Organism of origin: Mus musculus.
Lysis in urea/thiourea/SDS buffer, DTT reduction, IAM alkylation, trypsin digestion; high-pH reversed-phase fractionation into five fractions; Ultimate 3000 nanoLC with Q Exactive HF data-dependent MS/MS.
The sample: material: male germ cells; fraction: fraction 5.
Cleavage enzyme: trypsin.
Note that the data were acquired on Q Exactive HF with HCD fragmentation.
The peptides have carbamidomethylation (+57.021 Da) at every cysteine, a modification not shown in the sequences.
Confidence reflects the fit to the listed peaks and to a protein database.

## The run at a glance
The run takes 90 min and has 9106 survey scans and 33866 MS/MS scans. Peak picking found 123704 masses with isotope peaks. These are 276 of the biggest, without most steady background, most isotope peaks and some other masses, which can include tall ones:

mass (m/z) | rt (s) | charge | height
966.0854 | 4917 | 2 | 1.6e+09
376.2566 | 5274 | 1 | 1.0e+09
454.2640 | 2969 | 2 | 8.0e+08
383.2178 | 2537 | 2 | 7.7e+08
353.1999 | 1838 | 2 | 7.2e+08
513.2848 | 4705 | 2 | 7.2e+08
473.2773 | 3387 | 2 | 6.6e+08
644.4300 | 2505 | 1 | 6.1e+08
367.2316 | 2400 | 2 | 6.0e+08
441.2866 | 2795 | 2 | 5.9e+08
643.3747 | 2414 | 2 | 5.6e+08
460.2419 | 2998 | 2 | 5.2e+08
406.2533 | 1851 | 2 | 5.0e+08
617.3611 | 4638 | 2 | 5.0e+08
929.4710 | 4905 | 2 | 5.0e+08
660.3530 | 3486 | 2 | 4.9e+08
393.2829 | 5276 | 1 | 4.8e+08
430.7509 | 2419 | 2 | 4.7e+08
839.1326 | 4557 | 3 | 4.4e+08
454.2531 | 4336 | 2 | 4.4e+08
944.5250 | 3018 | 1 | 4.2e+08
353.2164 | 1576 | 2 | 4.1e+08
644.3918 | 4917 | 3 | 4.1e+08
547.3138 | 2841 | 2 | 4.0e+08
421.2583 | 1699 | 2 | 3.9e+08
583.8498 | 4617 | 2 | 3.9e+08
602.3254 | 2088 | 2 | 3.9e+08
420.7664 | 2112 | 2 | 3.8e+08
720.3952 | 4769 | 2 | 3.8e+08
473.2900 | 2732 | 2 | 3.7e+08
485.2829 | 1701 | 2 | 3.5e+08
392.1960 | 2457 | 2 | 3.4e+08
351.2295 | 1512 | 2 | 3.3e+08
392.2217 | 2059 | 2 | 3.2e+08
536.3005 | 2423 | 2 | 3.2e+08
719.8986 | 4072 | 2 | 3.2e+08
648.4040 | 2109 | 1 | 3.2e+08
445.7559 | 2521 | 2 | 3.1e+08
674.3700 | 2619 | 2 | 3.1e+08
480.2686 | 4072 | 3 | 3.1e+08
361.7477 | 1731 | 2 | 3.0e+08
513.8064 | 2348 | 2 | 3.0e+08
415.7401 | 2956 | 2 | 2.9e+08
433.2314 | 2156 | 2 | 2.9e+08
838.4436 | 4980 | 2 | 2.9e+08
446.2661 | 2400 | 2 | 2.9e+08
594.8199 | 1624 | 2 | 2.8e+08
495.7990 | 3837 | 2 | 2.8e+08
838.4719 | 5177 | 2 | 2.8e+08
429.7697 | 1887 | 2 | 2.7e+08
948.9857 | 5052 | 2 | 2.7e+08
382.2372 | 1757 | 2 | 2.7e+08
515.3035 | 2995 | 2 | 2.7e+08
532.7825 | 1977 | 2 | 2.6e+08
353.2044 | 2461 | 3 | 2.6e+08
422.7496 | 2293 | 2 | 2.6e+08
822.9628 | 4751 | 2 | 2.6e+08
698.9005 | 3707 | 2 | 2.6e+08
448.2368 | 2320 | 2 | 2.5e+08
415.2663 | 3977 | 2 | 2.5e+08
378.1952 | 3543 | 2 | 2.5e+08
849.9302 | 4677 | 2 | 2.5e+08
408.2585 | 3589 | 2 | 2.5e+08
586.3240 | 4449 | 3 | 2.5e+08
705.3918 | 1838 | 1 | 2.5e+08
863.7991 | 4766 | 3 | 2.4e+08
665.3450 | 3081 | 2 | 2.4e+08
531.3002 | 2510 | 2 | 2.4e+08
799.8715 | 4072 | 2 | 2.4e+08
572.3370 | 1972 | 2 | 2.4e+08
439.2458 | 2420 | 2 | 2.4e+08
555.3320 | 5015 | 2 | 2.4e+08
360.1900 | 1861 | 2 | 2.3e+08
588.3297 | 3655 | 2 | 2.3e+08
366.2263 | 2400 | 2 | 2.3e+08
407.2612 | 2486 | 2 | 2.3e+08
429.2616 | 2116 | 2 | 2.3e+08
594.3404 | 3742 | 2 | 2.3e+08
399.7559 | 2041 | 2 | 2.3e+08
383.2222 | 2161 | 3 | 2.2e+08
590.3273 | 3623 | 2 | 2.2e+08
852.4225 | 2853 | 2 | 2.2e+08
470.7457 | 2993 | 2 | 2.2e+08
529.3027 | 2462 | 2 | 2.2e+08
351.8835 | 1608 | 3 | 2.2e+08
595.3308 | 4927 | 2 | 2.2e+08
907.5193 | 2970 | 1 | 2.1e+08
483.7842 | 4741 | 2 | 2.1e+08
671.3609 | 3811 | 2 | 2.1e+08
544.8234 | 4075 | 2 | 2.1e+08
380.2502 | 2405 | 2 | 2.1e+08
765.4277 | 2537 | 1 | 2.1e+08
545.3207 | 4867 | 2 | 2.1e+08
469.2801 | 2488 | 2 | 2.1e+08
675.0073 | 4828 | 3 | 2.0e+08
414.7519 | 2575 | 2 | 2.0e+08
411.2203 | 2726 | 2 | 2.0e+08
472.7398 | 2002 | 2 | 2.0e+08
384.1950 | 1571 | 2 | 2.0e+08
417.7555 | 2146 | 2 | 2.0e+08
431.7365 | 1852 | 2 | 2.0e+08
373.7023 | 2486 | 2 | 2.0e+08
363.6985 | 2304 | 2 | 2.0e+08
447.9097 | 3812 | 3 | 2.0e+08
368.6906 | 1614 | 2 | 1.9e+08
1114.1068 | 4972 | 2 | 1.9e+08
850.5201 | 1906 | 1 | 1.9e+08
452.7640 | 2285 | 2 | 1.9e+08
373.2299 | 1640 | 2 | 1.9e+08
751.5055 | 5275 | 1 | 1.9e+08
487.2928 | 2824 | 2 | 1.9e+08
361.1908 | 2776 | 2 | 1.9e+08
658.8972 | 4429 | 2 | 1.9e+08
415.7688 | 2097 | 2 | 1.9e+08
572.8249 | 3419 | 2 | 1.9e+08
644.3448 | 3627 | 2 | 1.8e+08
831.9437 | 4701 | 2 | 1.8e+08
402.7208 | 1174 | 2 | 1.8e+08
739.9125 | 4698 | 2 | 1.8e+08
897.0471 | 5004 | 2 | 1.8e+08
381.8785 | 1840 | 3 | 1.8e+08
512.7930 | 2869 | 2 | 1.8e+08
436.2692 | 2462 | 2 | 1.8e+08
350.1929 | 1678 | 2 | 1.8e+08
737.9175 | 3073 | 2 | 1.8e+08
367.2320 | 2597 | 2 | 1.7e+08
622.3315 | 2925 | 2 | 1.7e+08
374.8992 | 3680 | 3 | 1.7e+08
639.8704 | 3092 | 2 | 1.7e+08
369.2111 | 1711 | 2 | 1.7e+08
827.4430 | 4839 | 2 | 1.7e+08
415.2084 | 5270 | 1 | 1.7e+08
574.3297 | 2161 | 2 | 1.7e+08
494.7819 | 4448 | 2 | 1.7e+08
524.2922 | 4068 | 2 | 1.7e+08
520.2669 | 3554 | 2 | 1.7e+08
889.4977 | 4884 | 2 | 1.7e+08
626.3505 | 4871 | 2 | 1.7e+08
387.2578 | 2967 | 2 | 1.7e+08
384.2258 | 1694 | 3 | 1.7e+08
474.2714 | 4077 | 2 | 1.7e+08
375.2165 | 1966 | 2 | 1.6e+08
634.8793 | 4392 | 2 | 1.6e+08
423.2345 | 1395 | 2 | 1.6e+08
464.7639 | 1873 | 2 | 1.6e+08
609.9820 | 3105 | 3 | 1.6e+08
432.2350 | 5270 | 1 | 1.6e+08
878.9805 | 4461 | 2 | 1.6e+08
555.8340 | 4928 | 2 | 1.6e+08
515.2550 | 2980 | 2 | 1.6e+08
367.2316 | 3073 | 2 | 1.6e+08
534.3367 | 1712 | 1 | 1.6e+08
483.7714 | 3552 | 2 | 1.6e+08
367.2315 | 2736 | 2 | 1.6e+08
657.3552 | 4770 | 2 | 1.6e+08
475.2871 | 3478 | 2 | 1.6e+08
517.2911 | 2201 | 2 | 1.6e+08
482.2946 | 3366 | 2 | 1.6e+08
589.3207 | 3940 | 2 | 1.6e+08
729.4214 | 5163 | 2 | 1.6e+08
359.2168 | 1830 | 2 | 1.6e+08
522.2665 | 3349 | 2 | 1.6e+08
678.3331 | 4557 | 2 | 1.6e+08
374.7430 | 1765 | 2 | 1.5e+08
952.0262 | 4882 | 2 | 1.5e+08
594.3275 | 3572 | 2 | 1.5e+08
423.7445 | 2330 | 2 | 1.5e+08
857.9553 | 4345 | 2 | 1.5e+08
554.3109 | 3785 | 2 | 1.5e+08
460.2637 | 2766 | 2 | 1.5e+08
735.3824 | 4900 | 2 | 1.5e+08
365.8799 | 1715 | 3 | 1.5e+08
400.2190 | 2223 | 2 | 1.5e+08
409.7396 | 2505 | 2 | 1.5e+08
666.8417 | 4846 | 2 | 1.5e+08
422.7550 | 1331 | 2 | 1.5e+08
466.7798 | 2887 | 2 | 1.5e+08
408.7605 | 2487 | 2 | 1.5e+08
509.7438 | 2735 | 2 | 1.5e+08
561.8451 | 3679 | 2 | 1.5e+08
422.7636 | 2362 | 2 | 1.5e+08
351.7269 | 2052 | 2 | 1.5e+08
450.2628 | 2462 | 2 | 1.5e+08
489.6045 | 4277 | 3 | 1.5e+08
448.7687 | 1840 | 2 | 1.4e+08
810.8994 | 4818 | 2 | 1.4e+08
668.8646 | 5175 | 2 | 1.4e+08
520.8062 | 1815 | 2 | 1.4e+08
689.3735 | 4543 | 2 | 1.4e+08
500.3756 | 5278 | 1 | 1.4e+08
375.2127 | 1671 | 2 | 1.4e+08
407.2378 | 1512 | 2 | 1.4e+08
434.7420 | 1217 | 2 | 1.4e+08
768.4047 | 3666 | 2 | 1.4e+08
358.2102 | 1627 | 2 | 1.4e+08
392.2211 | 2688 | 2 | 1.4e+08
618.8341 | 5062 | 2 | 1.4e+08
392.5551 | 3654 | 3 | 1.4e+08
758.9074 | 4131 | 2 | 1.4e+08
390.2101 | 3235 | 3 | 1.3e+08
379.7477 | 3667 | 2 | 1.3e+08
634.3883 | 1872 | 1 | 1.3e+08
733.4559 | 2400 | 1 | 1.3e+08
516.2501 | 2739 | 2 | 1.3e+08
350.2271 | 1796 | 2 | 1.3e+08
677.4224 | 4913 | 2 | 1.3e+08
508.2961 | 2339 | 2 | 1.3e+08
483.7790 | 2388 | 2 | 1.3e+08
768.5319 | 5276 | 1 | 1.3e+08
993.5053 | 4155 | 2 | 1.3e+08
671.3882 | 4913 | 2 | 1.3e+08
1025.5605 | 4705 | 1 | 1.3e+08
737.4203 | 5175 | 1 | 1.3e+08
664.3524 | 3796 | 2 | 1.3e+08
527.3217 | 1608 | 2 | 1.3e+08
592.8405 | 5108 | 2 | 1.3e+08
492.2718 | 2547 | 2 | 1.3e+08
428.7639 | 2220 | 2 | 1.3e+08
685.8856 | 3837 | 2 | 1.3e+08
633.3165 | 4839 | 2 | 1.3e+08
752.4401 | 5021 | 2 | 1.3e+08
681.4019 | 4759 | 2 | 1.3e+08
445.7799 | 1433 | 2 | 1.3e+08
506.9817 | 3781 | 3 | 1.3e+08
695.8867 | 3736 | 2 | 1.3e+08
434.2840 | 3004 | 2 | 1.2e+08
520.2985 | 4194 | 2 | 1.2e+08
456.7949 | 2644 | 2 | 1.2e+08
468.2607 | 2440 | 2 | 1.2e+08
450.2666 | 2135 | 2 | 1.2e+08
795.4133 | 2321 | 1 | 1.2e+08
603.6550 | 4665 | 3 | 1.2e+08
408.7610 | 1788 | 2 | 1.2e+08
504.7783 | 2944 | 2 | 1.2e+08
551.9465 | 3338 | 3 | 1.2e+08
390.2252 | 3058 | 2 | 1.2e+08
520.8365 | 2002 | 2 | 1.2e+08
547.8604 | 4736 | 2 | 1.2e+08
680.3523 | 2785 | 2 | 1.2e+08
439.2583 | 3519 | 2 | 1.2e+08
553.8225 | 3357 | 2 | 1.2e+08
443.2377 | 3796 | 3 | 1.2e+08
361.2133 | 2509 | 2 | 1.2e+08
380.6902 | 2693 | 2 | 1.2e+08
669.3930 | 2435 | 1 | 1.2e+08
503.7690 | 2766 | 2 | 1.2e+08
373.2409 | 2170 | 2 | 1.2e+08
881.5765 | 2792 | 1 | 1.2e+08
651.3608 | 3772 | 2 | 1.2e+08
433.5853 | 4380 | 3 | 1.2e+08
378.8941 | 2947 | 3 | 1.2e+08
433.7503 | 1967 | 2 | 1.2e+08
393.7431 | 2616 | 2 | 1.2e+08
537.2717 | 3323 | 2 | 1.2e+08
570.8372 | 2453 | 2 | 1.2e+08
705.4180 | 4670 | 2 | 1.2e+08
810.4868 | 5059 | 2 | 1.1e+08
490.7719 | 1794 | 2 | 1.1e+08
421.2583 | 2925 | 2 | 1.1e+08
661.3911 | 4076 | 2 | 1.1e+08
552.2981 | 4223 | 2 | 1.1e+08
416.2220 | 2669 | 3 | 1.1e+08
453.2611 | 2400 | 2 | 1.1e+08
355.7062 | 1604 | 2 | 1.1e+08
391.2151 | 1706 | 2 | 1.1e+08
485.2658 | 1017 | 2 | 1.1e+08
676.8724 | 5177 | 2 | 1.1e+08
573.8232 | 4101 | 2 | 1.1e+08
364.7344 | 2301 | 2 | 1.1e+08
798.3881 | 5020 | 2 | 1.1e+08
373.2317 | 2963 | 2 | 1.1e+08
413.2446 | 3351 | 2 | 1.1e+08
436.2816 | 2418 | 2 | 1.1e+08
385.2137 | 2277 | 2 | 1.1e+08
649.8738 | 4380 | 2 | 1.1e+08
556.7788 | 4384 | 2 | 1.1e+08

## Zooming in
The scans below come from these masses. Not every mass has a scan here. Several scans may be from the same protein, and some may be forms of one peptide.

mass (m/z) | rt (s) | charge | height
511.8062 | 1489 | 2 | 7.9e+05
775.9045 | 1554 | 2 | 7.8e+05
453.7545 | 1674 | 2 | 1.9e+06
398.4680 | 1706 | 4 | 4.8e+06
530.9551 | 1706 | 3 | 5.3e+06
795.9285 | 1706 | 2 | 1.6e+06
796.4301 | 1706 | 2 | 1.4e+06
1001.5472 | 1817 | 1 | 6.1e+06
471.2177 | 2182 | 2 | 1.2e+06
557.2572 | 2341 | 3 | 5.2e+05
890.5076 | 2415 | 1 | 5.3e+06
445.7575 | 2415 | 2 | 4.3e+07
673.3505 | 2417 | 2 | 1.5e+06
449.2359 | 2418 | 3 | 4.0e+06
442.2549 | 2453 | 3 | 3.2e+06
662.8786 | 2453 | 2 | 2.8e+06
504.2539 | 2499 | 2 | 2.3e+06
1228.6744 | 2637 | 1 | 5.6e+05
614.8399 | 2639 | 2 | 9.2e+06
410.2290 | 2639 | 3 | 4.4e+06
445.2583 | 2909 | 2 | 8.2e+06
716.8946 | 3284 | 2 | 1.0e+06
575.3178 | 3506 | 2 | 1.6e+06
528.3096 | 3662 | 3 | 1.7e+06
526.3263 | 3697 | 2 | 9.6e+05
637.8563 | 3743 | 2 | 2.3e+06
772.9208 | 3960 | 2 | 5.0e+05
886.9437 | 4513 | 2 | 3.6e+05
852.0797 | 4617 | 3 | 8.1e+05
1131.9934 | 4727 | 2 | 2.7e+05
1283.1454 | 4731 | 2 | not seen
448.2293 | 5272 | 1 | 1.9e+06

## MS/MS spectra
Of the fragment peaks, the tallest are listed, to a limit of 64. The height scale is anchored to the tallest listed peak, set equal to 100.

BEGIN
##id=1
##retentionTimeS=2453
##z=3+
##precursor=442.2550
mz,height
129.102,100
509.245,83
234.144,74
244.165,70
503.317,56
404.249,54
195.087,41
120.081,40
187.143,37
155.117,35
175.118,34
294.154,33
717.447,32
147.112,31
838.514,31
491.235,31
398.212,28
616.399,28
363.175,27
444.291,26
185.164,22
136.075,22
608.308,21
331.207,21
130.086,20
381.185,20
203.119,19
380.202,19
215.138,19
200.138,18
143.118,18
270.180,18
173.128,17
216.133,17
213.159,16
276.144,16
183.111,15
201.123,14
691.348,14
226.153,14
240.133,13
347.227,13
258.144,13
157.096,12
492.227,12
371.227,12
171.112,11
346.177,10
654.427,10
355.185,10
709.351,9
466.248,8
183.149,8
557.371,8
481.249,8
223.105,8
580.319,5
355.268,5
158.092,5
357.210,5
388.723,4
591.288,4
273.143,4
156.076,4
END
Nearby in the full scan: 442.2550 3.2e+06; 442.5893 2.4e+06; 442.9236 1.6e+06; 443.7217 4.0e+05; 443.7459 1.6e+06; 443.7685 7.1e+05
Peak assignments: 129.102: y1-H2O, 130.086: y1-NH3, 143.118: int GI-CO, 147.112: y1, 157.096: int GV, 171.112: int GI, 173.128: int VT-CO, 183.111: int VT-H2O, 185.164: int LV-CO, 187.143: int TL-CO, 195.087: b2, 201.123: int VT, 213.159: int LV, 215.138: int TL, 216.133: y2-H2O, 234.144: y2, 240.133: int GIS-H2O, 258.144: int GIS, 270.180: int LVG, 276.144: b3-H2O, 294.154: b3, 346.177: b7-H2O(2+), 347.227: y3, 355.185: b7(2+), 357.210: int VGIS, 363.175: b4-H2O, 371.227: int TLVG, 381.185: b4, 404.249: y4, 481.249: a5, 491.235: b5-H2O, 503.317: y5, 509.245: b5, 580.319: a6, 591.288: b6-NH3, 608.308: b6, 616.399: y6, 691.348: b7-H2O, 717.447: y7
Putative IDs:
* HGVSQVTLVGISK (confidence 0.99)
From: Putative RNA polymerase II subunit B1 CTD phosphatase Rpap2 (Rpap2, Q8VC34)

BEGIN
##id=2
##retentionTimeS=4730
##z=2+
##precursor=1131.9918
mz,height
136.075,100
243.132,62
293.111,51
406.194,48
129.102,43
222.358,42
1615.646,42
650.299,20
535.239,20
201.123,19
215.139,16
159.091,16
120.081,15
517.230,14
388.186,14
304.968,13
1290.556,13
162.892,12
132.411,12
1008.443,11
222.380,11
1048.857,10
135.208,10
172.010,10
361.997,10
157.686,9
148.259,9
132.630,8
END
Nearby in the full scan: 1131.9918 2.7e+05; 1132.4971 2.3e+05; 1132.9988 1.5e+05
Peak assignments: 129.102: y1-H2O, 136.075: immonium Y, 159.091: immonium W, 201.123: y2-NH3, 215.139: a2, 243.132: b2, 293.111: int YE, 388.186: b3-H2O, 406.194: b3, 517.230: b4-H2O, 535.239: b4, 650.299: y6, 1008.443: y9, 1615.646: y13
Putative IDs:
* ELYELWEEYETQSSEEAK (confidence 0.90)
From: 5'-deoxynucleotidase HDDC2 (Hddc2, Q3SXD3)

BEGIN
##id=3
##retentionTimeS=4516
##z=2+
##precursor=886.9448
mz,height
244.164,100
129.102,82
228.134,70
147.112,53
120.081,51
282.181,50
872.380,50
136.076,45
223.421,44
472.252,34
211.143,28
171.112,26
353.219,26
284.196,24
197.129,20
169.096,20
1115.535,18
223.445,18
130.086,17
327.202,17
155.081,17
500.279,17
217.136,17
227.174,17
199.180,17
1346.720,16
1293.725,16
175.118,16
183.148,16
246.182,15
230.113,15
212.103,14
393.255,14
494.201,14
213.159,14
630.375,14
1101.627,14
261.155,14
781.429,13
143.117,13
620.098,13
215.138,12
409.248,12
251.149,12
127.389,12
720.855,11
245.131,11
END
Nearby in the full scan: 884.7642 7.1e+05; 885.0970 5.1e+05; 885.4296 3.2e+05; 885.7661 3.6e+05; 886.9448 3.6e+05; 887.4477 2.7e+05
Peak assignments: 120.081: immonium F, 129.102: y1-H2O, 130.086: y1-NH3, 147.112: y1, 169.096: b2, 244.164: y2, 282.181: b3, 353.219: b4, 500.279: b5, 1115.535: y10
Putative IDs:
* APLAFASPPGCMVMVPK (confidence 0.75)
* another sequence or form (confidence 0.25)
From: D-glutamate cyclase, mitochondrial (Dglucy, Q8BH86), if the peptide is right

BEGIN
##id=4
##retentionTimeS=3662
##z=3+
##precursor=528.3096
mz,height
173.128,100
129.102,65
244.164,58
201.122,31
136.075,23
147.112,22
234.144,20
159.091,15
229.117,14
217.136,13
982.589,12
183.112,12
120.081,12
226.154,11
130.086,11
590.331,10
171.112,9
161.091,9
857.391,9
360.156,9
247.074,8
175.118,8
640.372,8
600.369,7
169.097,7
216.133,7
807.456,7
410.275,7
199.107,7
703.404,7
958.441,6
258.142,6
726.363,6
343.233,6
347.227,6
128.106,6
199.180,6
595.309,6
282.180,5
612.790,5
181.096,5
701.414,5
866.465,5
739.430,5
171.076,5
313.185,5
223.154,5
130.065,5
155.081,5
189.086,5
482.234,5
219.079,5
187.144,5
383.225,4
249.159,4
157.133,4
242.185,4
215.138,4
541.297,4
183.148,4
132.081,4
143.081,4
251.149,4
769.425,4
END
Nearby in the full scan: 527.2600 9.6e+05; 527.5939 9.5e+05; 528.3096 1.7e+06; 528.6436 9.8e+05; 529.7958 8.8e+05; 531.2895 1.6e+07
Peak assignments: 129.102: y1-H2O, 130.086: y1-NH3, 147.112: y1, 201.122: a2, 226.154: y2-H2O, 229.117: b2, 244.164: y2, 258.142: int SAV, 282.180: int PAL, 343.233: y3, 360.156: b3, 383.225: int PALT, 410.275: int IKPA, 541.297: int PALTSA, 600.369: y6, 701.414: y7, 769.425: b7, 982.589: y10
Putative IDs:
* LDMIKPALTSAVVPK (confidence 0.99)
From: Death-inducer obliterator 1 (Dido1, Q8C9B9)

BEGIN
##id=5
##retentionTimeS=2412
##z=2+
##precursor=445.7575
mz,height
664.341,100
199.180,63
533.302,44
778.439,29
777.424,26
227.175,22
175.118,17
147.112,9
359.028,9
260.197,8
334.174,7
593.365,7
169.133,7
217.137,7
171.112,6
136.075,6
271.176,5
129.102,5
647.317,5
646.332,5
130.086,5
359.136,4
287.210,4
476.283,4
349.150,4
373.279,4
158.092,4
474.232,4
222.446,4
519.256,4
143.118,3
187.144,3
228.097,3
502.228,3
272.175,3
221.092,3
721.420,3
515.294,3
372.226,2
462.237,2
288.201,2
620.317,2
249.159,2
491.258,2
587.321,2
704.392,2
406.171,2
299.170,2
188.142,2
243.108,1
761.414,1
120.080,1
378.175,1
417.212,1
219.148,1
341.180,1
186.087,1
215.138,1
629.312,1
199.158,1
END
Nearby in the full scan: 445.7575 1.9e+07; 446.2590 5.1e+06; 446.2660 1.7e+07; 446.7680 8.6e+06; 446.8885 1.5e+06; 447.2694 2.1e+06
Peak assignments: 158.092: y1-NH3, 175.118: y1, 187.144: int TL-CO, 199.180: a2, 215.138: int TL, 227.175: b2, 271.176: y2-NH3, 288.201: y2, 372.226: y3-NH3, 476.283: y4, 515.294: y5-H2O, 533.302: y5, 646.332: y6-H2O, 647.317: y6-NH3, 664.341: y6, 777.424: y7
Putative IDs:
* ILMGSTLR (confidence 0.99)
From: cAMP-dependent protein kinase type I-alpha regulatory subunit (Prkar1a, Q9DBC7) (or a close relative)
Apparently also in the isolation window: IGQGYLIK (2+), giving 147.112: y1, 171.112: b2, 260.197: y2, 299.170: b3, 373.279: y3, 519.256: b5, 593.365: y5, 721.420: y6, 778.439: y7

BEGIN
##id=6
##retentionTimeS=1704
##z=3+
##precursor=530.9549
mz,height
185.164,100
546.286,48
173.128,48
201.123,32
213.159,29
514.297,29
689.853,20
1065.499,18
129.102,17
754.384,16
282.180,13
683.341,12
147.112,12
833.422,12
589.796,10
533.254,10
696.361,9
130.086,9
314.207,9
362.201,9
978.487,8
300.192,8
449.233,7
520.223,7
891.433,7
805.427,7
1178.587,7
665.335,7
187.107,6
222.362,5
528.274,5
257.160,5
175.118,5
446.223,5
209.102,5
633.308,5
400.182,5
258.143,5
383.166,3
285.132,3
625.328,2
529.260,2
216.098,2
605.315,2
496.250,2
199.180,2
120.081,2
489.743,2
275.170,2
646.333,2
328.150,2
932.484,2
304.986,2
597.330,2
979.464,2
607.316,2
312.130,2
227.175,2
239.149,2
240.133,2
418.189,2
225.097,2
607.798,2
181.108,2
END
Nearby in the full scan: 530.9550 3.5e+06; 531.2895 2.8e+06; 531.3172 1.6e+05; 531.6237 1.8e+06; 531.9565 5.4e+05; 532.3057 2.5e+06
Peak assignments: 129.102: y1-H2O, 130.086: y1-NH3, 147.112: y1, 173.128: int SL-CO, 181.108: int HA-CO, 185.164: a2, 187.107: int VS, 199.180: int LL-CO, 201.123: int SL, 209.102: int HA, 213.159: b2, 216.098: int SQ, 225.097: int SH, 227.175: int LL, 257.160: y2-H2O, 258.143: y2-NH3, 275.170: y2, 282.180: b3-H2O, 300.192: b3, 312.130: int SSH, 314.207: int SLL, 362.201: y3, 383.166: int SSHA, 400.182: int PSSQ, 446.223: y8(2+), 449.233: y4, 489.743: y9(2+), 528.274: y5-H2O, 529.260: y5-NH3, 533.254: y10(2+), 546.286: y5, 589.796: y11(2+), 646.333: y12(2+), 665.335: y6-H2O, 683.341: y6, 689.853: y13(2+), 754.384: y7, 891.433: y8, 1065.499: y10, 1178.587: y11
Putative IDs:
* IVSLLSSHAHPSSQK (confidence 0.99)
From: Zinc finger protein 462 (Znf462, B1AWL2)

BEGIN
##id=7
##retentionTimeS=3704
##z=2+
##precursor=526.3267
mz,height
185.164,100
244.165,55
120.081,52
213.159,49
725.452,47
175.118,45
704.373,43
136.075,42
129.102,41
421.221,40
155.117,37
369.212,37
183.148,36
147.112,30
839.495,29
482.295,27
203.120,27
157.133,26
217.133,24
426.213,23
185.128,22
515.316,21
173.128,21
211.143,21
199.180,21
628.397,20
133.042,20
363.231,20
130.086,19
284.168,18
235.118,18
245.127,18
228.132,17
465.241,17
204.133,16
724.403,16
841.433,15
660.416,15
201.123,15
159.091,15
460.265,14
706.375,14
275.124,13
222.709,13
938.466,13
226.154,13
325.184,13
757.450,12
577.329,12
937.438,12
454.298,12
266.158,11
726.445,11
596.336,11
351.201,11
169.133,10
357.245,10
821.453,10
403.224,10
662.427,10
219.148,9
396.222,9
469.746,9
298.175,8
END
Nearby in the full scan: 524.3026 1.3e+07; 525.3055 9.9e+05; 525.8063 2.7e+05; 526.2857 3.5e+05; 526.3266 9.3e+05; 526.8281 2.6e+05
Peak assignments: 129.102: y1-H2O, 130.086: y1-NH3, 147.112: y1, 185.164: a2, 213.159: b2, 226.154: y2-H2O, 244.165: y2, 298.175: int PIS, 325.184: int LNP, 357.245: y3, 363.231: y7(2+), 369.212: int PISA, 482.295: int PISAL, 515.316: y5, 628.397: y6, 725.452: y7, 839.495: y8
Putative IDs:
* VLNPISALPK (confidence 0.99)
From: E3 ubiquitin-protein ligase DZIP3 (Dzip3, Q7TPV2)

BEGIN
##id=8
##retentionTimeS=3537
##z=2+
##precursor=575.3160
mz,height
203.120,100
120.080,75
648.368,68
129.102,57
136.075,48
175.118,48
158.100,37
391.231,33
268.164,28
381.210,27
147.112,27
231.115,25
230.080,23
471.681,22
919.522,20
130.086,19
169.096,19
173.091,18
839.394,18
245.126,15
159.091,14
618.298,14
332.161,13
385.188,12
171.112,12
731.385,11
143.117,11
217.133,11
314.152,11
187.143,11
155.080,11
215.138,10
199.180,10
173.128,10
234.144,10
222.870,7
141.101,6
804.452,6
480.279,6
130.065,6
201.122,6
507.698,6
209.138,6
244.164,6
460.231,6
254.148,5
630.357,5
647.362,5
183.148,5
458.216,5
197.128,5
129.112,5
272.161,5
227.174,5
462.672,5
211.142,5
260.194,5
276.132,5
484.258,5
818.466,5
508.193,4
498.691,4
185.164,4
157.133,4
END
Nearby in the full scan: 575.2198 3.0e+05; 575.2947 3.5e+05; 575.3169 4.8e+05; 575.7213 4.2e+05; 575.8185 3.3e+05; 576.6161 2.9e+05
Peak assignments: 120.080: immonium F, 129.102: y1-H2O, 130.086: y1-NH3, 141.101: int PA-CO, 143.117: int AV-CO, 147.112: y1, 155.080: int TA-H2O, 169.096: int PA, 171.112: int AV, 173.091: int TA, 173.128: int VT-CO, 197.128: int VP, 201.122: int VT, 203.120: a2, 231.115: b2, 234.144: y2, 254.148: int VTA-H2O, 268.164: int AVP, 272.161: int VTA, 314.152: b3-H2O, 332.161: b3, 381.210: y3, 385.188: b4-H2O, 480.279: y4, 484.258: b5-H2O, 630.357: y6-H2O, 648.368: y6, 818.466: y8, 919.522: y9
Putative IDs:
* MVTAVPAVFSK (confidence 0.99)
From: Mitogen-activated protein kinase kinase kinase 1 (Map3k1, P53349)

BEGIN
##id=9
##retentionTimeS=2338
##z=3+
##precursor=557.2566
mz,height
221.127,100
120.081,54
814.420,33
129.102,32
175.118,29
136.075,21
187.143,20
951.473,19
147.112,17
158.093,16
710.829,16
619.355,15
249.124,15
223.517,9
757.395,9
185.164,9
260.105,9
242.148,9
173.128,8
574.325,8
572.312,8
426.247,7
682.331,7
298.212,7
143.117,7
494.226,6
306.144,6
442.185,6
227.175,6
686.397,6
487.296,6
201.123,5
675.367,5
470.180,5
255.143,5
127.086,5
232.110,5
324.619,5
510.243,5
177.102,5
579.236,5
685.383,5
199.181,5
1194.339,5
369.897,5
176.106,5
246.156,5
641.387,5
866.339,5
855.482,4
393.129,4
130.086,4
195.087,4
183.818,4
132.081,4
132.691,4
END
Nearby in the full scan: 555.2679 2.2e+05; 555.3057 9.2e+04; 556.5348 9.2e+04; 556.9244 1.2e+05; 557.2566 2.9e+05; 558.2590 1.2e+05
Peak assignments: 120.081: immonium F, 158.093: y1-NH3, 175.118: y1, 195.087: int GH, 221.127: a2, 249.124: b2, 255.143: y2-NH3, 306.144: b3, 426.247: y4, 682.331: y13(2+), 710.829: y14(2+), 757.395: y7, 814.420: y8, 951.473: y9
Putative IDs:
* TFGMSGHHGPSFPGPR isolated at M+1 (confidence 0.85)
* another sequence or form (confidence 0.15)
From: Death-inducer obliterator 1 (Dido1, Q8C9B9)

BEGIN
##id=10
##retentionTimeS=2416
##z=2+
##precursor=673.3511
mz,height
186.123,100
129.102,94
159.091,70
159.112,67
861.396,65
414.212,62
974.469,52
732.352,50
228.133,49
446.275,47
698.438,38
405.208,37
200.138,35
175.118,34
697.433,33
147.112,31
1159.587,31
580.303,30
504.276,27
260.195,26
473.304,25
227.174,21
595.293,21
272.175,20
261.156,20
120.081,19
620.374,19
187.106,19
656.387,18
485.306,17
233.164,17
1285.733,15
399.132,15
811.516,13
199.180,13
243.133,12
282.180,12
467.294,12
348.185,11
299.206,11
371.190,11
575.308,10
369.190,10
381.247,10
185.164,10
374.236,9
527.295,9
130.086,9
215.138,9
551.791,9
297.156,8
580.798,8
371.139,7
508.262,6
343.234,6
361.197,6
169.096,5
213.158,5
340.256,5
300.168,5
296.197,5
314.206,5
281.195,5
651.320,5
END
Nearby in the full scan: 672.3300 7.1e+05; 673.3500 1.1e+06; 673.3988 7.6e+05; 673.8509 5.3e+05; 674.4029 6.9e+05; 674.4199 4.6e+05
Peak assignments: 120.081: immonium F, 159.091: immonium W, 159.112: a2, 169.096: b2-H2O, 175.118: y1, 187.106: b2, 299.206: int GKI, 361.197: y2, 467.294: b5-H2O, 485.306: b5, 508.262: y3, 551.791: y8(2+), 580.303: y9(2+), 595.293: y4, 732.352: y5, 861.396: y6, 974.469: y7, 1159.587: y9
Putative IDs:
* SVGKIEHSFWR (confidence 0.99)
From: DNA damage-binding protein 1 (Ddb1, Q3U1J4)

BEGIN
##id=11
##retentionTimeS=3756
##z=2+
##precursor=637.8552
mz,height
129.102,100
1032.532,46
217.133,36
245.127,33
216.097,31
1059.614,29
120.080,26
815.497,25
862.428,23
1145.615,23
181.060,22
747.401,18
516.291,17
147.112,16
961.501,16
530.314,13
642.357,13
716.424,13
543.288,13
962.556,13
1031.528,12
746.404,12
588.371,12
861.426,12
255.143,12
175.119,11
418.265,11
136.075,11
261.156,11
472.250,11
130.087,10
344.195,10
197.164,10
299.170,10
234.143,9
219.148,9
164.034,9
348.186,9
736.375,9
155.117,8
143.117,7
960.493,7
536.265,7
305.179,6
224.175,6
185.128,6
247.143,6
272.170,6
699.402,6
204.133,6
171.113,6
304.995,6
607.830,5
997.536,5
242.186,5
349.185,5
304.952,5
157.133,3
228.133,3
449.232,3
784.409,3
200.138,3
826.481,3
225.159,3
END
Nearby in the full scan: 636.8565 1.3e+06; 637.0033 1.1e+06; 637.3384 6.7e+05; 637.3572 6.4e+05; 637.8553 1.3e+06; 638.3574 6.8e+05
Peak assignments: 120.080: immonium F, 129.102: y1-H2O, 130.087: y1-NH3, 147.112: y1, 216.097: b2, 234.143: y2, 299.170: int VQA, 305.179: y3, 344.195: int PFV, 418.265: y4, 472.250: int QPFV, 530.314: y10(2+), 543.288: int PFVQA, 588.371: y6, 642.357: int PFVQAV, 699.402: y7-NH3, 716.424: y7, 815.497: y8, 962.556: y9, 1059.614: y10
Putative IDs:
* SQPFVQAVLASK (confidence 0.99)
From: FIGNL1-interacting regulator of recombination and mitosis (Firrm, Q3TQQ9)
Apparently also in the isolation window: KQELFHQFISLSTSGGK (3+), giving 204.133: y2, 261.156: y3, 348.186: y4, 449.232: y5, 536.265: y6, 736.375: y8

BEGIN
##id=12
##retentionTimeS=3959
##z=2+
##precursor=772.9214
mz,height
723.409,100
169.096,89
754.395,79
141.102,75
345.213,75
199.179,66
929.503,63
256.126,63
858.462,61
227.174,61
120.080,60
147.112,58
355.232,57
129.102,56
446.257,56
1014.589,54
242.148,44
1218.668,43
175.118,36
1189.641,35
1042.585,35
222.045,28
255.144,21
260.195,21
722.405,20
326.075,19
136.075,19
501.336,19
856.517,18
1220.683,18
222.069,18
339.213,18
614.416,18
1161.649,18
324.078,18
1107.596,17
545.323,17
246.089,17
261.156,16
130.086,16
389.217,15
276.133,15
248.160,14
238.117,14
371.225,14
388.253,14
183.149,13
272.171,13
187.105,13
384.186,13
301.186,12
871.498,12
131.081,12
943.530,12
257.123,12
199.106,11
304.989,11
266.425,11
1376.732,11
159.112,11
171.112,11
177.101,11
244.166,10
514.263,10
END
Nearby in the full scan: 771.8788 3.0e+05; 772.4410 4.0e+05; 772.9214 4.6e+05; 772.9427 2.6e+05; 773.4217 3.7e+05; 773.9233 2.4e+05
Peak assignments: -
Putative IDs: not identified

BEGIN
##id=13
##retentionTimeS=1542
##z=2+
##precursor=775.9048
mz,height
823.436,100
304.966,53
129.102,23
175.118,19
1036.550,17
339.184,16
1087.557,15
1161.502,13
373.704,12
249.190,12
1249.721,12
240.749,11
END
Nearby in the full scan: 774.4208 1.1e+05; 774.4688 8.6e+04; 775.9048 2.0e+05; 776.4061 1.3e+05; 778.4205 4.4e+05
Peak assignments: 175.118: y1, 339.184: b3-H2O, 823.436: y9, 1036.550: y11
Putative IDs:
* KPMSANVPAASPAPGR (confidence 0.60)
* another sequence or form (confidence 0.40)
From: Death-inducer obliterator 1 (Dido1, Q8C9B9), if the peptide is right

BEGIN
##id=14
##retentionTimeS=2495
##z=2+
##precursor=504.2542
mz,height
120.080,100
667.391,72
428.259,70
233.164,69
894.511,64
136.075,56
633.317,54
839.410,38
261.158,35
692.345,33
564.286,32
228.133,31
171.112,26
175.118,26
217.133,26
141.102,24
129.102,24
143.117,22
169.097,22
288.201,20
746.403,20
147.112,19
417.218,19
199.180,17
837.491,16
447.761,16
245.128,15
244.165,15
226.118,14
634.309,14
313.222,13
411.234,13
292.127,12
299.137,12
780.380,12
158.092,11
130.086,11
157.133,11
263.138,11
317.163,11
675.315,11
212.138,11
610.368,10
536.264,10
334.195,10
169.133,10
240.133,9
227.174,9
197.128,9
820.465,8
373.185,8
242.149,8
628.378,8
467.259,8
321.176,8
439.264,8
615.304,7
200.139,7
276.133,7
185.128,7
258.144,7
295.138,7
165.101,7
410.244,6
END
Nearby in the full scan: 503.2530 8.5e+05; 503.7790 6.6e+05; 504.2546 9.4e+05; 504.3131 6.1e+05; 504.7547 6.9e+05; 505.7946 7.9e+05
Peak assignments: 120.080: immonium F, 141.102: a2, 158.092: y1-NH3, 169.097: b2, 175.118: y1, 373.185: int PFQ, 417.218: y4, 564.286: y5, 675.315: y6-NH3, 692.345: y6, 839.410: y7
Putative IDs:
* APFQFGGQR (confidence 0.99)
From: Death-inducer obliterator 1 (Dido1, Q8C9B9)

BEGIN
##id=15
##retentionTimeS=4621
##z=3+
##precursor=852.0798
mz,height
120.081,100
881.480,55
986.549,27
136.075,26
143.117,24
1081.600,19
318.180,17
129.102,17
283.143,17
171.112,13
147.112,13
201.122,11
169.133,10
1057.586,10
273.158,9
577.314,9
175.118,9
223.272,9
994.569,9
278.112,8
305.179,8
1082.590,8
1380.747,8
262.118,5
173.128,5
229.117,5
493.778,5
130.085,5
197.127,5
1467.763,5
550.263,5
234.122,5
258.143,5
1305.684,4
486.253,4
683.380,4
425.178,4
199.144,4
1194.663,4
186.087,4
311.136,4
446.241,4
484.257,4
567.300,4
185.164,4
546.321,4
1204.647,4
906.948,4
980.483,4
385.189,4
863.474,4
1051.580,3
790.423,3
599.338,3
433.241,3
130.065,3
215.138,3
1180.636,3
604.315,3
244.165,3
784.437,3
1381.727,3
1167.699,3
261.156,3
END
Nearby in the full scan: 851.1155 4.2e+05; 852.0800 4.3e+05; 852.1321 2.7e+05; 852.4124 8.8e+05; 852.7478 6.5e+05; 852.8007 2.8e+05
Peak assignments: 120.081: immonium F, 129.102: y1-H2O, 130.085: y1-NH3, 136.075: immonium Y, 143.117: a2, 147.112: y1, 171.112: b2, 173.128: int LS-CO, 186.087: int GQ, 201.122: int LS, 234.122: int NF-CO, 261.156: int IF, 262.118: int NF, 278.112: int YN, 283.143: int FY-CO, 305.179: y3, 311.136: int FY, 318.180: b3, 425.178: int FYN, 433.241: y4, 546.321: y5, 683.380: y6, 784.437: y7, 863.474: y8-H2O, 881.480: y8, 906.948: y17(2+), 980.483: y18(2+), 994.569: y9, 1081.600: y10, 1194.663: y11, 1380.747: y13, 1467.763: y14
Putative IDs:
* GIFYNFGQCSGELSLPTHLQGTK (confidence 0.99)
From: FIGNL1-interacting regulator of recombination and mitosis (Firrm, Q3TQQ9)

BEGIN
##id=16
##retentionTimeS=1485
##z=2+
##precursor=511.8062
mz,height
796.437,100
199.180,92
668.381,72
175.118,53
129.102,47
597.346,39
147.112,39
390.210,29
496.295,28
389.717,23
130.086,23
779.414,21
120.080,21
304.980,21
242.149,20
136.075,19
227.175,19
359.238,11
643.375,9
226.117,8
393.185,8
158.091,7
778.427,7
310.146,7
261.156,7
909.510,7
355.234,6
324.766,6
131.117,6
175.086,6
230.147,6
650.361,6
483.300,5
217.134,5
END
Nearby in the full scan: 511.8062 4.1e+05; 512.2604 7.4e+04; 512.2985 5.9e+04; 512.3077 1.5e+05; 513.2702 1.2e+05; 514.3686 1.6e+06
Peak assignments: 158.091: y1-NH3, 175.118: y1, 199.180: a2, 227.175: b2, 242.149: int LQ, 355.234: b3, 359.238: y3, 389.717: y7-H2O(2+), 390.210: y7-NH3(2+), 496.295: y4, 597.346: y5, 668.381: y6, 778.427: y7-H2O, 779.414: y7-NH3, 796.437: y7
Putative IDs:
* LLQATHAIR (confidence 0.99)
From: D-glutamate cyclase, mitochondrial (Dglucy, Q8BH86)

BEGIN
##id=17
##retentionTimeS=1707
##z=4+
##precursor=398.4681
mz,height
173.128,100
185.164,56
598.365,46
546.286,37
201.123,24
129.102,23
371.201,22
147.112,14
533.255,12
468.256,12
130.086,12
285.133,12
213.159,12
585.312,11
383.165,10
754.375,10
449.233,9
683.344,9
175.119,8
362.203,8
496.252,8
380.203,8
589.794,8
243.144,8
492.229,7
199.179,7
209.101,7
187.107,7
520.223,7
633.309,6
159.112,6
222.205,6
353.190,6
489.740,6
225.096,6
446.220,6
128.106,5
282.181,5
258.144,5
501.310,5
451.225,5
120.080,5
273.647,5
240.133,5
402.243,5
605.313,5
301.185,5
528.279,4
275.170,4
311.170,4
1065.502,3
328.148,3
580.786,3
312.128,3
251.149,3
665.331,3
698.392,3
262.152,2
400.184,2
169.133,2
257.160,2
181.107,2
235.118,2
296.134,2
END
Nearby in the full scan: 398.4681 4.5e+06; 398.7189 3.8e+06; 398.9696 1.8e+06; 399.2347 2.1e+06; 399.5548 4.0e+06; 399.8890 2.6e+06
Same neutral mass as scan 6, in a different charge state and at about the same time. The peaks in common include scan 6's y5, y6, y7, y8(2+), y9(2+), y10, y10(2+) and y11(2+).
Peak assignments: 129.102: y1-H2O, 130.086: y1-NH3, 147.112: y1, 185.164: a2, 213.159: b2, 257.160: y2-H2O, 258.144: y2-NH3, 273.647: y5(2+), 275.170: y2, 282.181: b3-H2O, 296.134: int SHA, 312.128: int SSH, 362.203: y3, 383.165: int SSHA, 446.220: y8(2+), 449.233: y4, 489.740: y9(2+), 528.279: y5-H2O, 533.255: y10(2+), 546.286: y5, 580.786: y11-H2O(2+), 589.794: y11(2+), 665.331: y6-H2O, 683.344: y6, 754.375: y7, 1065.502: y10
Putative IDs:
* IVSLLSSHAHPSSQK (confidence 0.99)
From: Zinc finger protein 462 (Znf462, B1AWL2)

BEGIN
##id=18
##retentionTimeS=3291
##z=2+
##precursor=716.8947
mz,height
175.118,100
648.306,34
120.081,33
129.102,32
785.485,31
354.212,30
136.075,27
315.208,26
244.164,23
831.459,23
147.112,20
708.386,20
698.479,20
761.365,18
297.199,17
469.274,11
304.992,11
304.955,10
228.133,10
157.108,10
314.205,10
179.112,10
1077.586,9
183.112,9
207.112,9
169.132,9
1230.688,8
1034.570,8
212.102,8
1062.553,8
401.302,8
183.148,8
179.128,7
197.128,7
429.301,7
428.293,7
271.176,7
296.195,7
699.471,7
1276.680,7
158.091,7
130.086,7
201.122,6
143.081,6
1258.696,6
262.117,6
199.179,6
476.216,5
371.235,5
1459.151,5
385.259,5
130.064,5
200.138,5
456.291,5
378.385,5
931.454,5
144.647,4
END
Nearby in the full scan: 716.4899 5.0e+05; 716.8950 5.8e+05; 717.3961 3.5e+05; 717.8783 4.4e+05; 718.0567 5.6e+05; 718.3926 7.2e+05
Peak assignments: 136.075: immonium Y, 157.108: y1-H2O, 158.091: y1-NH3, 175.118: y1, 354.212: y3-NH3, 371.235: y3, 648.306: b5, 708.386: precursor-NH3(2+), 785.485: y7, 931.454: b8-H2O, 1062.553: b9, 1276.680: y11
Putative IDs:
* RNVYDLTSIPVR (confidence 0.90)
From: FAS-associated factor 1 (Faf1, P54731)

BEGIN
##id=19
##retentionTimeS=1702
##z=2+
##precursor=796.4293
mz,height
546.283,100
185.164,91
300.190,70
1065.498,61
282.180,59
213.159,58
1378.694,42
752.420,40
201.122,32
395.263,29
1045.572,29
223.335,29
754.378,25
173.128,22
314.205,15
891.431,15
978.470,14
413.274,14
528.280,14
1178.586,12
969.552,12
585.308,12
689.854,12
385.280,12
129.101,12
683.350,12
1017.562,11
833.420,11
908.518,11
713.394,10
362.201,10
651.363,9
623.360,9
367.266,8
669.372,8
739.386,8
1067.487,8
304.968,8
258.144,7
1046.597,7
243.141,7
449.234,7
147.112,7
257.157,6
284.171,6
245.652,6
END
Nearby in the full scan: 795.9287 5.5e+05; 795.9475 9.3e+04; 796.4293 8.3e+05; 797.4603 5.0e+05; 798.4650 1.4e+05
Peak assignments: 129.101: y1-H2O, 147.112: y1, 173.128: int SL-CO, 185.164: a2, 201.122: int SL, 213.159: b2, 257.157: y2-H2O, 258.144: y2-NH3, 282.180: b3-H2O, 300.190: b3, 314.205: int SLL, 362.201: y3, 385.280: a4, 395.263: b4-H2O, 413.274: b4, 449.234: y4, 528.280: y5-H2O, 546.283: y5, 683.350: y6, 689.854: y13(2+), 739.386: y14(2+), 754.378: y7, 891.431: y8, 908.518: b9, 978.470: y9, 1045.572: b10, 1065.498: y10, 1178.586: y11, 1378.694: y13
Putative IDs:
* IVSLLSSHAHPSSQK isolated at M+1 (confidence 0.99)
From: Zinc finger protein 462 (Znf462, B1AWL2)

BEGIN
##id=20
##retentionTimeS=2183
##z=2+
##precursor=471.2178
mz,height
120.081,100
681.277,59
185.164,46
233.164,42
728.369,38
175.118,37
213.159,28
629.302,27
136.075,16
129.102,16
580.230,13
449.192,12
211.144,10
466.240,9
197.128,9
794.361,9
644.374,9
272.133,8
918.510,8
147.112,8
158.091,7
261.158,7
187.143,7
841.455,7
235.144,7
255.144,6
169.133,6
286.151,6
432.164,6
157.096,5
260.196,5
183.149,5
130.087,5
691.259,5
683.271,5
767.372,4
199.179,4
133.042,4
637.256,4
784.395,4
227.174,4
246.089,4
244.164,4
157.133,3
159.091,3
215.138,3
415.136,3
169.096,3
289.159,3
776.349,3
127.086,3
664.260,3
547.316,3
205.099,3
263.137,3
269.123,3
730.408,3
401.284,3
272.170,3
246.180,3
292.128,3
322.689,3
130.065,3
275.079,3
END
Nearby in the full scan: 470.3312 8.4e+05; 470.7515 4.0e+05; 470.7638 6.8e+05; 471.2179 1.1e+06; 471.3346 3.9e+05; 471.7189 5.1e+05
Peak assignments: 120.081: immonium F, 133.042: immonium C(cam), 158.091: y1-NH3, 175.118: y1, 187.143: int LT-CO, 197.128: int LT-H2O, 215.138: int LT, 233.164: a2, 261.158: b2, 272.133: y2-NH3, 275.079: int CN, 289.159: y2, 432.164: y3-NH3, 449.192: y3, 580.230: y4, 681.277: y5, 776.349: y6-H2O, 794.361: y6
Putative IDs:
* FLTMCNR (confidence 0.99)
From: FAS-associated factor 1 (Faf1, P54731)

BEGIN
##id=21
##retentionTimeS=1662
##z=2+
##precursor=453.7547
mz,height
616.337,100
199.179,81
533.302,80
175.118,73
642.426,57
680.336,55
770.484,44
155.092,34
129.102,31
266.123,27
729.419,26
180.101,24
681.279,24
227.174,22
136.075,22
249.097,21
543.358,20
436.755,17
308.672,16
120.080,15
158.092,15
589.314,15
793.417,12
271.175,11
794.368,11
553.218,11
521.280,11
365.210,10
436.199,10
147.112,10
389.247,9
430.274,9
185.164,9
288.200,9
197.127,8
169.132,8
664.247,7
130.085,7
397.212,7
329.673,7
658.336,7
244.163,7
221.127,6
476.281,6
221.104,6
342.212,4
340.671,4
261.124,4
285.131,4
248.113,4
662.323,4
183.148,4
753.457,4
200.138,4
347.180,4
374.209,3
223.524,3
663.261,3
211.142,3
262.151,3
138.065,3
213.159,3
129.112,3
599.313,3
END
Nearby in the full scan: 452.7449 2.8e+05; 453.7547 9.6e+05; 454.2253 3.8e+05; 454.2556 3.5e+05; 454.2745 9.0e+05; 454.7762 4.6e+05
Against scan 5, the neutral mass is about 15.99 Da heavier. Shared peaks include scan 5's b2, y1, y2, y4 and y5. Shifted by that mass: that scan's y6 to 680.336, y7 to 793.417.
Peak assignments: 129.112: immonium R, 158.092: y1-NH3, 175.118: y1, 199.179: a2, 227.174: b2, 271.175: y2-NH3, 288.200: y2, 308.672: y6-CH4SO(2+), 340.671: y6(2+), 374.209: b3, 389.247: y3, 397.212: y7(2+), 476.281: y4, 533.302: y5, 616.337: y6-CH4SO, 662.323: y6-H2O, 680.336: y6, 729.419: y7-CH4SO, 793.417: y7
Putative IDs:
* ILM[Oxidation]GSTLR (confidence 0.99)
From: cAMP-dependent protein kinase type I-alpha regulatory subunit (Prkar1a, Q9DBC7) (or a close relative)
Apparently also in the isolation window: HQVLAALR (2+), giving 266.123: b2, 430.274: y4, 543.358: y5, 642.426: y6, 770.484: y7

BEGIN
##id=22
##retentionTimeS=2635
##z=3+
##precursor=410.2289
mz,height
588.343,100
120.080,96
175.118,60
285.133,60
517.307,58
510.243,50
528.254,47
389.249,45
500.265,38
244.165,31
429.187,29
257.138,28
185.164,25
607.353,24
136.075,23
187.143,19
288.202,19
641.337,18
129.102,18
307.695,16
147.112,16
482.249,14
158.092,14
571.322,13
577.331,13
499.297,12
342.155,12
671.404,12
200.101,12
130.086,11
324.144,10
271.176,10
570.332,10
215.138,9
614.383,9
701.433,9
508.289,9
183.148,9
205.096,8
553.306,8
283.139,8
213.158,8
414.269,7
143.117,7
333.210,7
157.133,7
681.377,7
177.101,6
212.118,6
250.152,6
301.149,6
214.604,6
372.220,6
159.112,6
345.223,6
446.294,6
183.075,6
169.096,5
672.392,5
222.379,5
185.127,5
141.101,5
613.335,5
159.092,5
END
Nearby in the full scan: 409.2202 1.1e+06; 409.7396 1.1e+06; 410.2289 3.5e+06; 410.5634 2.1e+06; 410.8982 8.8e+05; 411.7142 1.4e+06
Peak assignments: 120.080: immonium F, 157.133: int IA-CO, 158.092: y1-NH3, 175.118: y1, 177.101: int FG-CO, 185.127: int IA, 185.164: int VI-CO, 187.143: int TI-CO, 200.101: int AQ, 205.096: int FG, 213.158: int VI, 215.138: int TI, 250.152: y4-H2O(2+), 257.138: a2, 271.176: y2-NH3, 283.139: int AQT-H2O, 285.133: b2, 288.202: y2, 301.149: int AQT, 324.144: b3-H2O, 342.155: b3, 372.220: y3-NH3, 389.249: y3, 429.187: b4, 499.297: y4-H2O, 510.243: b5-H2O, 517.307: y4, 528.254: b5, 570.332: y5-H2O, 571.322: y5-NH3, 588.343: y5, 641.337: b6, 701.433: y6
Putative IDs:
* HFGSVIAQTIR (confidence 0.99)
From: FAS-associated factor 1 (Faf1, P54731)

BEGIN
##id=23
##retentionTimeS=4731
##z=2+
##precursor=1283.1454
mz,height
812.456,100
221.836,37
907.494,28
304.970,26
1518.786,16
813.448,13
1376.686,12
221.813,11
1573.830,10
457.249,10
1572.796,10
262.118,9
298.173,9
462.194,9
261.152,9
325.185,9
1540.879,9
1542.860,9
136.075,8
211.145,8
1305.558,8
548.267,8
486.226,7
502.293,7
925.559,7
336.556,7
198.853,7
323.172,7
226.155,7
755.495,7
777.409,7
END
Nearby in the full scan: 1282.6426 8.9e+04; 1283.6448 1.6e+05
Peak assignments: 136.075: immonium Y, 261.152: y2, 298.173: int SPL, 325.185: int GIPG, 502.293: y4, 812.456: y8, 1376.686: y13, 1572.796: y15
Putative IDs:
* NSSGVSPLYSPVSFCGIPGGVLQNK isolated at M+1 (confidence 0.90)
From: WD repeat-containing protein 11 (Wdr11, Q8K1X1)

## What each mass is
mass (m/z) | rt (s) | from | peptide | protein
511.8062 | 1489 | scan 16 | LLQATHAIR | Dglucy
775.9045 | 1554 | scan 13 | KPMSANVPAASPAPGR (uncertain) | Dido1, if the peptide is right
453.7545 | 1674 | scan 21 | ILM[Oxidation]GSTLR | Prkar1a (or a close relative)
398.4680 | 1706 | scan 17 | IVSLLSSHAHPSSQK | Znf462
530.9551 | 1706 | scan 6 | IVSLLSSHAHPSSQK | Znf462
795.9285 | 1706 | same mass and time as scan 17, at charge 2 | IVSLLSSHAHPSSQK | Znf462
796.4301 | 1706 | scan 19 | IVSLLSSHAHPSSQK isolated at M+1 | Znf462
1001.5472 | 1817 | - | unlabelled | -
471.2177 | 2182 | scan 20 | FLTMCNR | Faf1
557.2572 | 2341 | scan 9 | TFGMSGHHGPSFPGPR isolated at M+1 | Dido1
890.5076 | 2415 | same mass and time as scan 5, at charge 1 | ILMGSTLR | Prkar1a (or a close relative)
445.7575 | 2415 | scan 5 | ILMGSTLR | Prkar1a (or a close relative)
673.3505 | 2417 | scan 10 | SVGKIEHSFWR | Ddb1
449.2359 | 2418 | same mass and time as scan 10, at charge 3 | SVGKIEHSFWR | Ddb1
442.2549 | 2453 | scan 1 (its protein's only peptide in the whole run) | HGVSQVTLVGISK | Rpap2 (rests on one peptide)
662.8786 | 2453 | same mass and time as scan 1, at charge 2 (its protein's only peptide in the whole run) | HGVSQVTLVGISK | Rpap2 (rests on one peptide)
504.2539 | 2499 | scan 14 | APFQFGGQR | Dido1
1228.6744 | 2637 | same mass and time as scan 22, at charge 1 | HFGSVIAQTIR | Faf1
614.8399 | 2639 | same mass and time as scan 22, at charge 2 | HFGSVIAQTIR | Faf1
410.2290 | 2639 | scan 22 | HFGSVIAQTIR | Faf1
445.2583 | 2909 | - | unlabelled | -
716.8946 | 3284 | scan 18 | RNVYDLTSIPVR | Faf1
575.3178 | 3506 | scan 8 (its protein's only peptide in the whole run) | MVTAVPAVFSK | Map3k1 (rests on one peptide)
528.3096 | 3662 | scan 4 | LDMIKPALTSAVVPK | Dido1
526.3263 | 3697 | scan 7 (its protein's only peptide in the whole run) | VLNPISALPK | Dzip3 (rests on one peptide)
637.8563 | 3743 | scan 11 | SQPFVQAVLASK | Firrm
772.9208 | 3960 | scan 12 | unlabelled | -
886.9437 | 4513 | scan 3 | APLAFASPPGCMVMVPK (uncertain) | Dglucy, if the peptide is right
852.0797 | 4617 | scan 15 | GIFYNFGQCSGELSLPTHLQGTK | Firrm
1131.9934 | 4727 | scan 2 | ELYELWEEYETQSSEEAK | Hddc2
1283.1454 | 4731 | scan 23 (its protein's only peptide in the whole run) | NSSGVSPLYSPVSFCGIPGGVLQNK isolated at M+1 | Wdr11 (rests on one peptide)
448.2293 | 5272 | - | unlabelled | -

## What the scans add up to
- Scans 4, 9 and 14: 3 peptides of Death-inducer obliterator 1 (Dido1, Q8C9B9). These scans cover residues 993-1007, 1772-1787 and 1896-1904 of its 2256 residues. Scan 13 may belong here too.
- Scans 11 and 15: 2 peptides of FIGNL1-interacting regulator of recombination and mitosis (Firrm, Q3TQQ9). These scans cover residues 376-387 and 433-455 of its 903 residues.
- Scans 18, 20 and 22: 3 peptides of FAS-associated factor 1 (Faf1, P54731). These scans cover residues 221-232 and 423-440 of its 649 residues.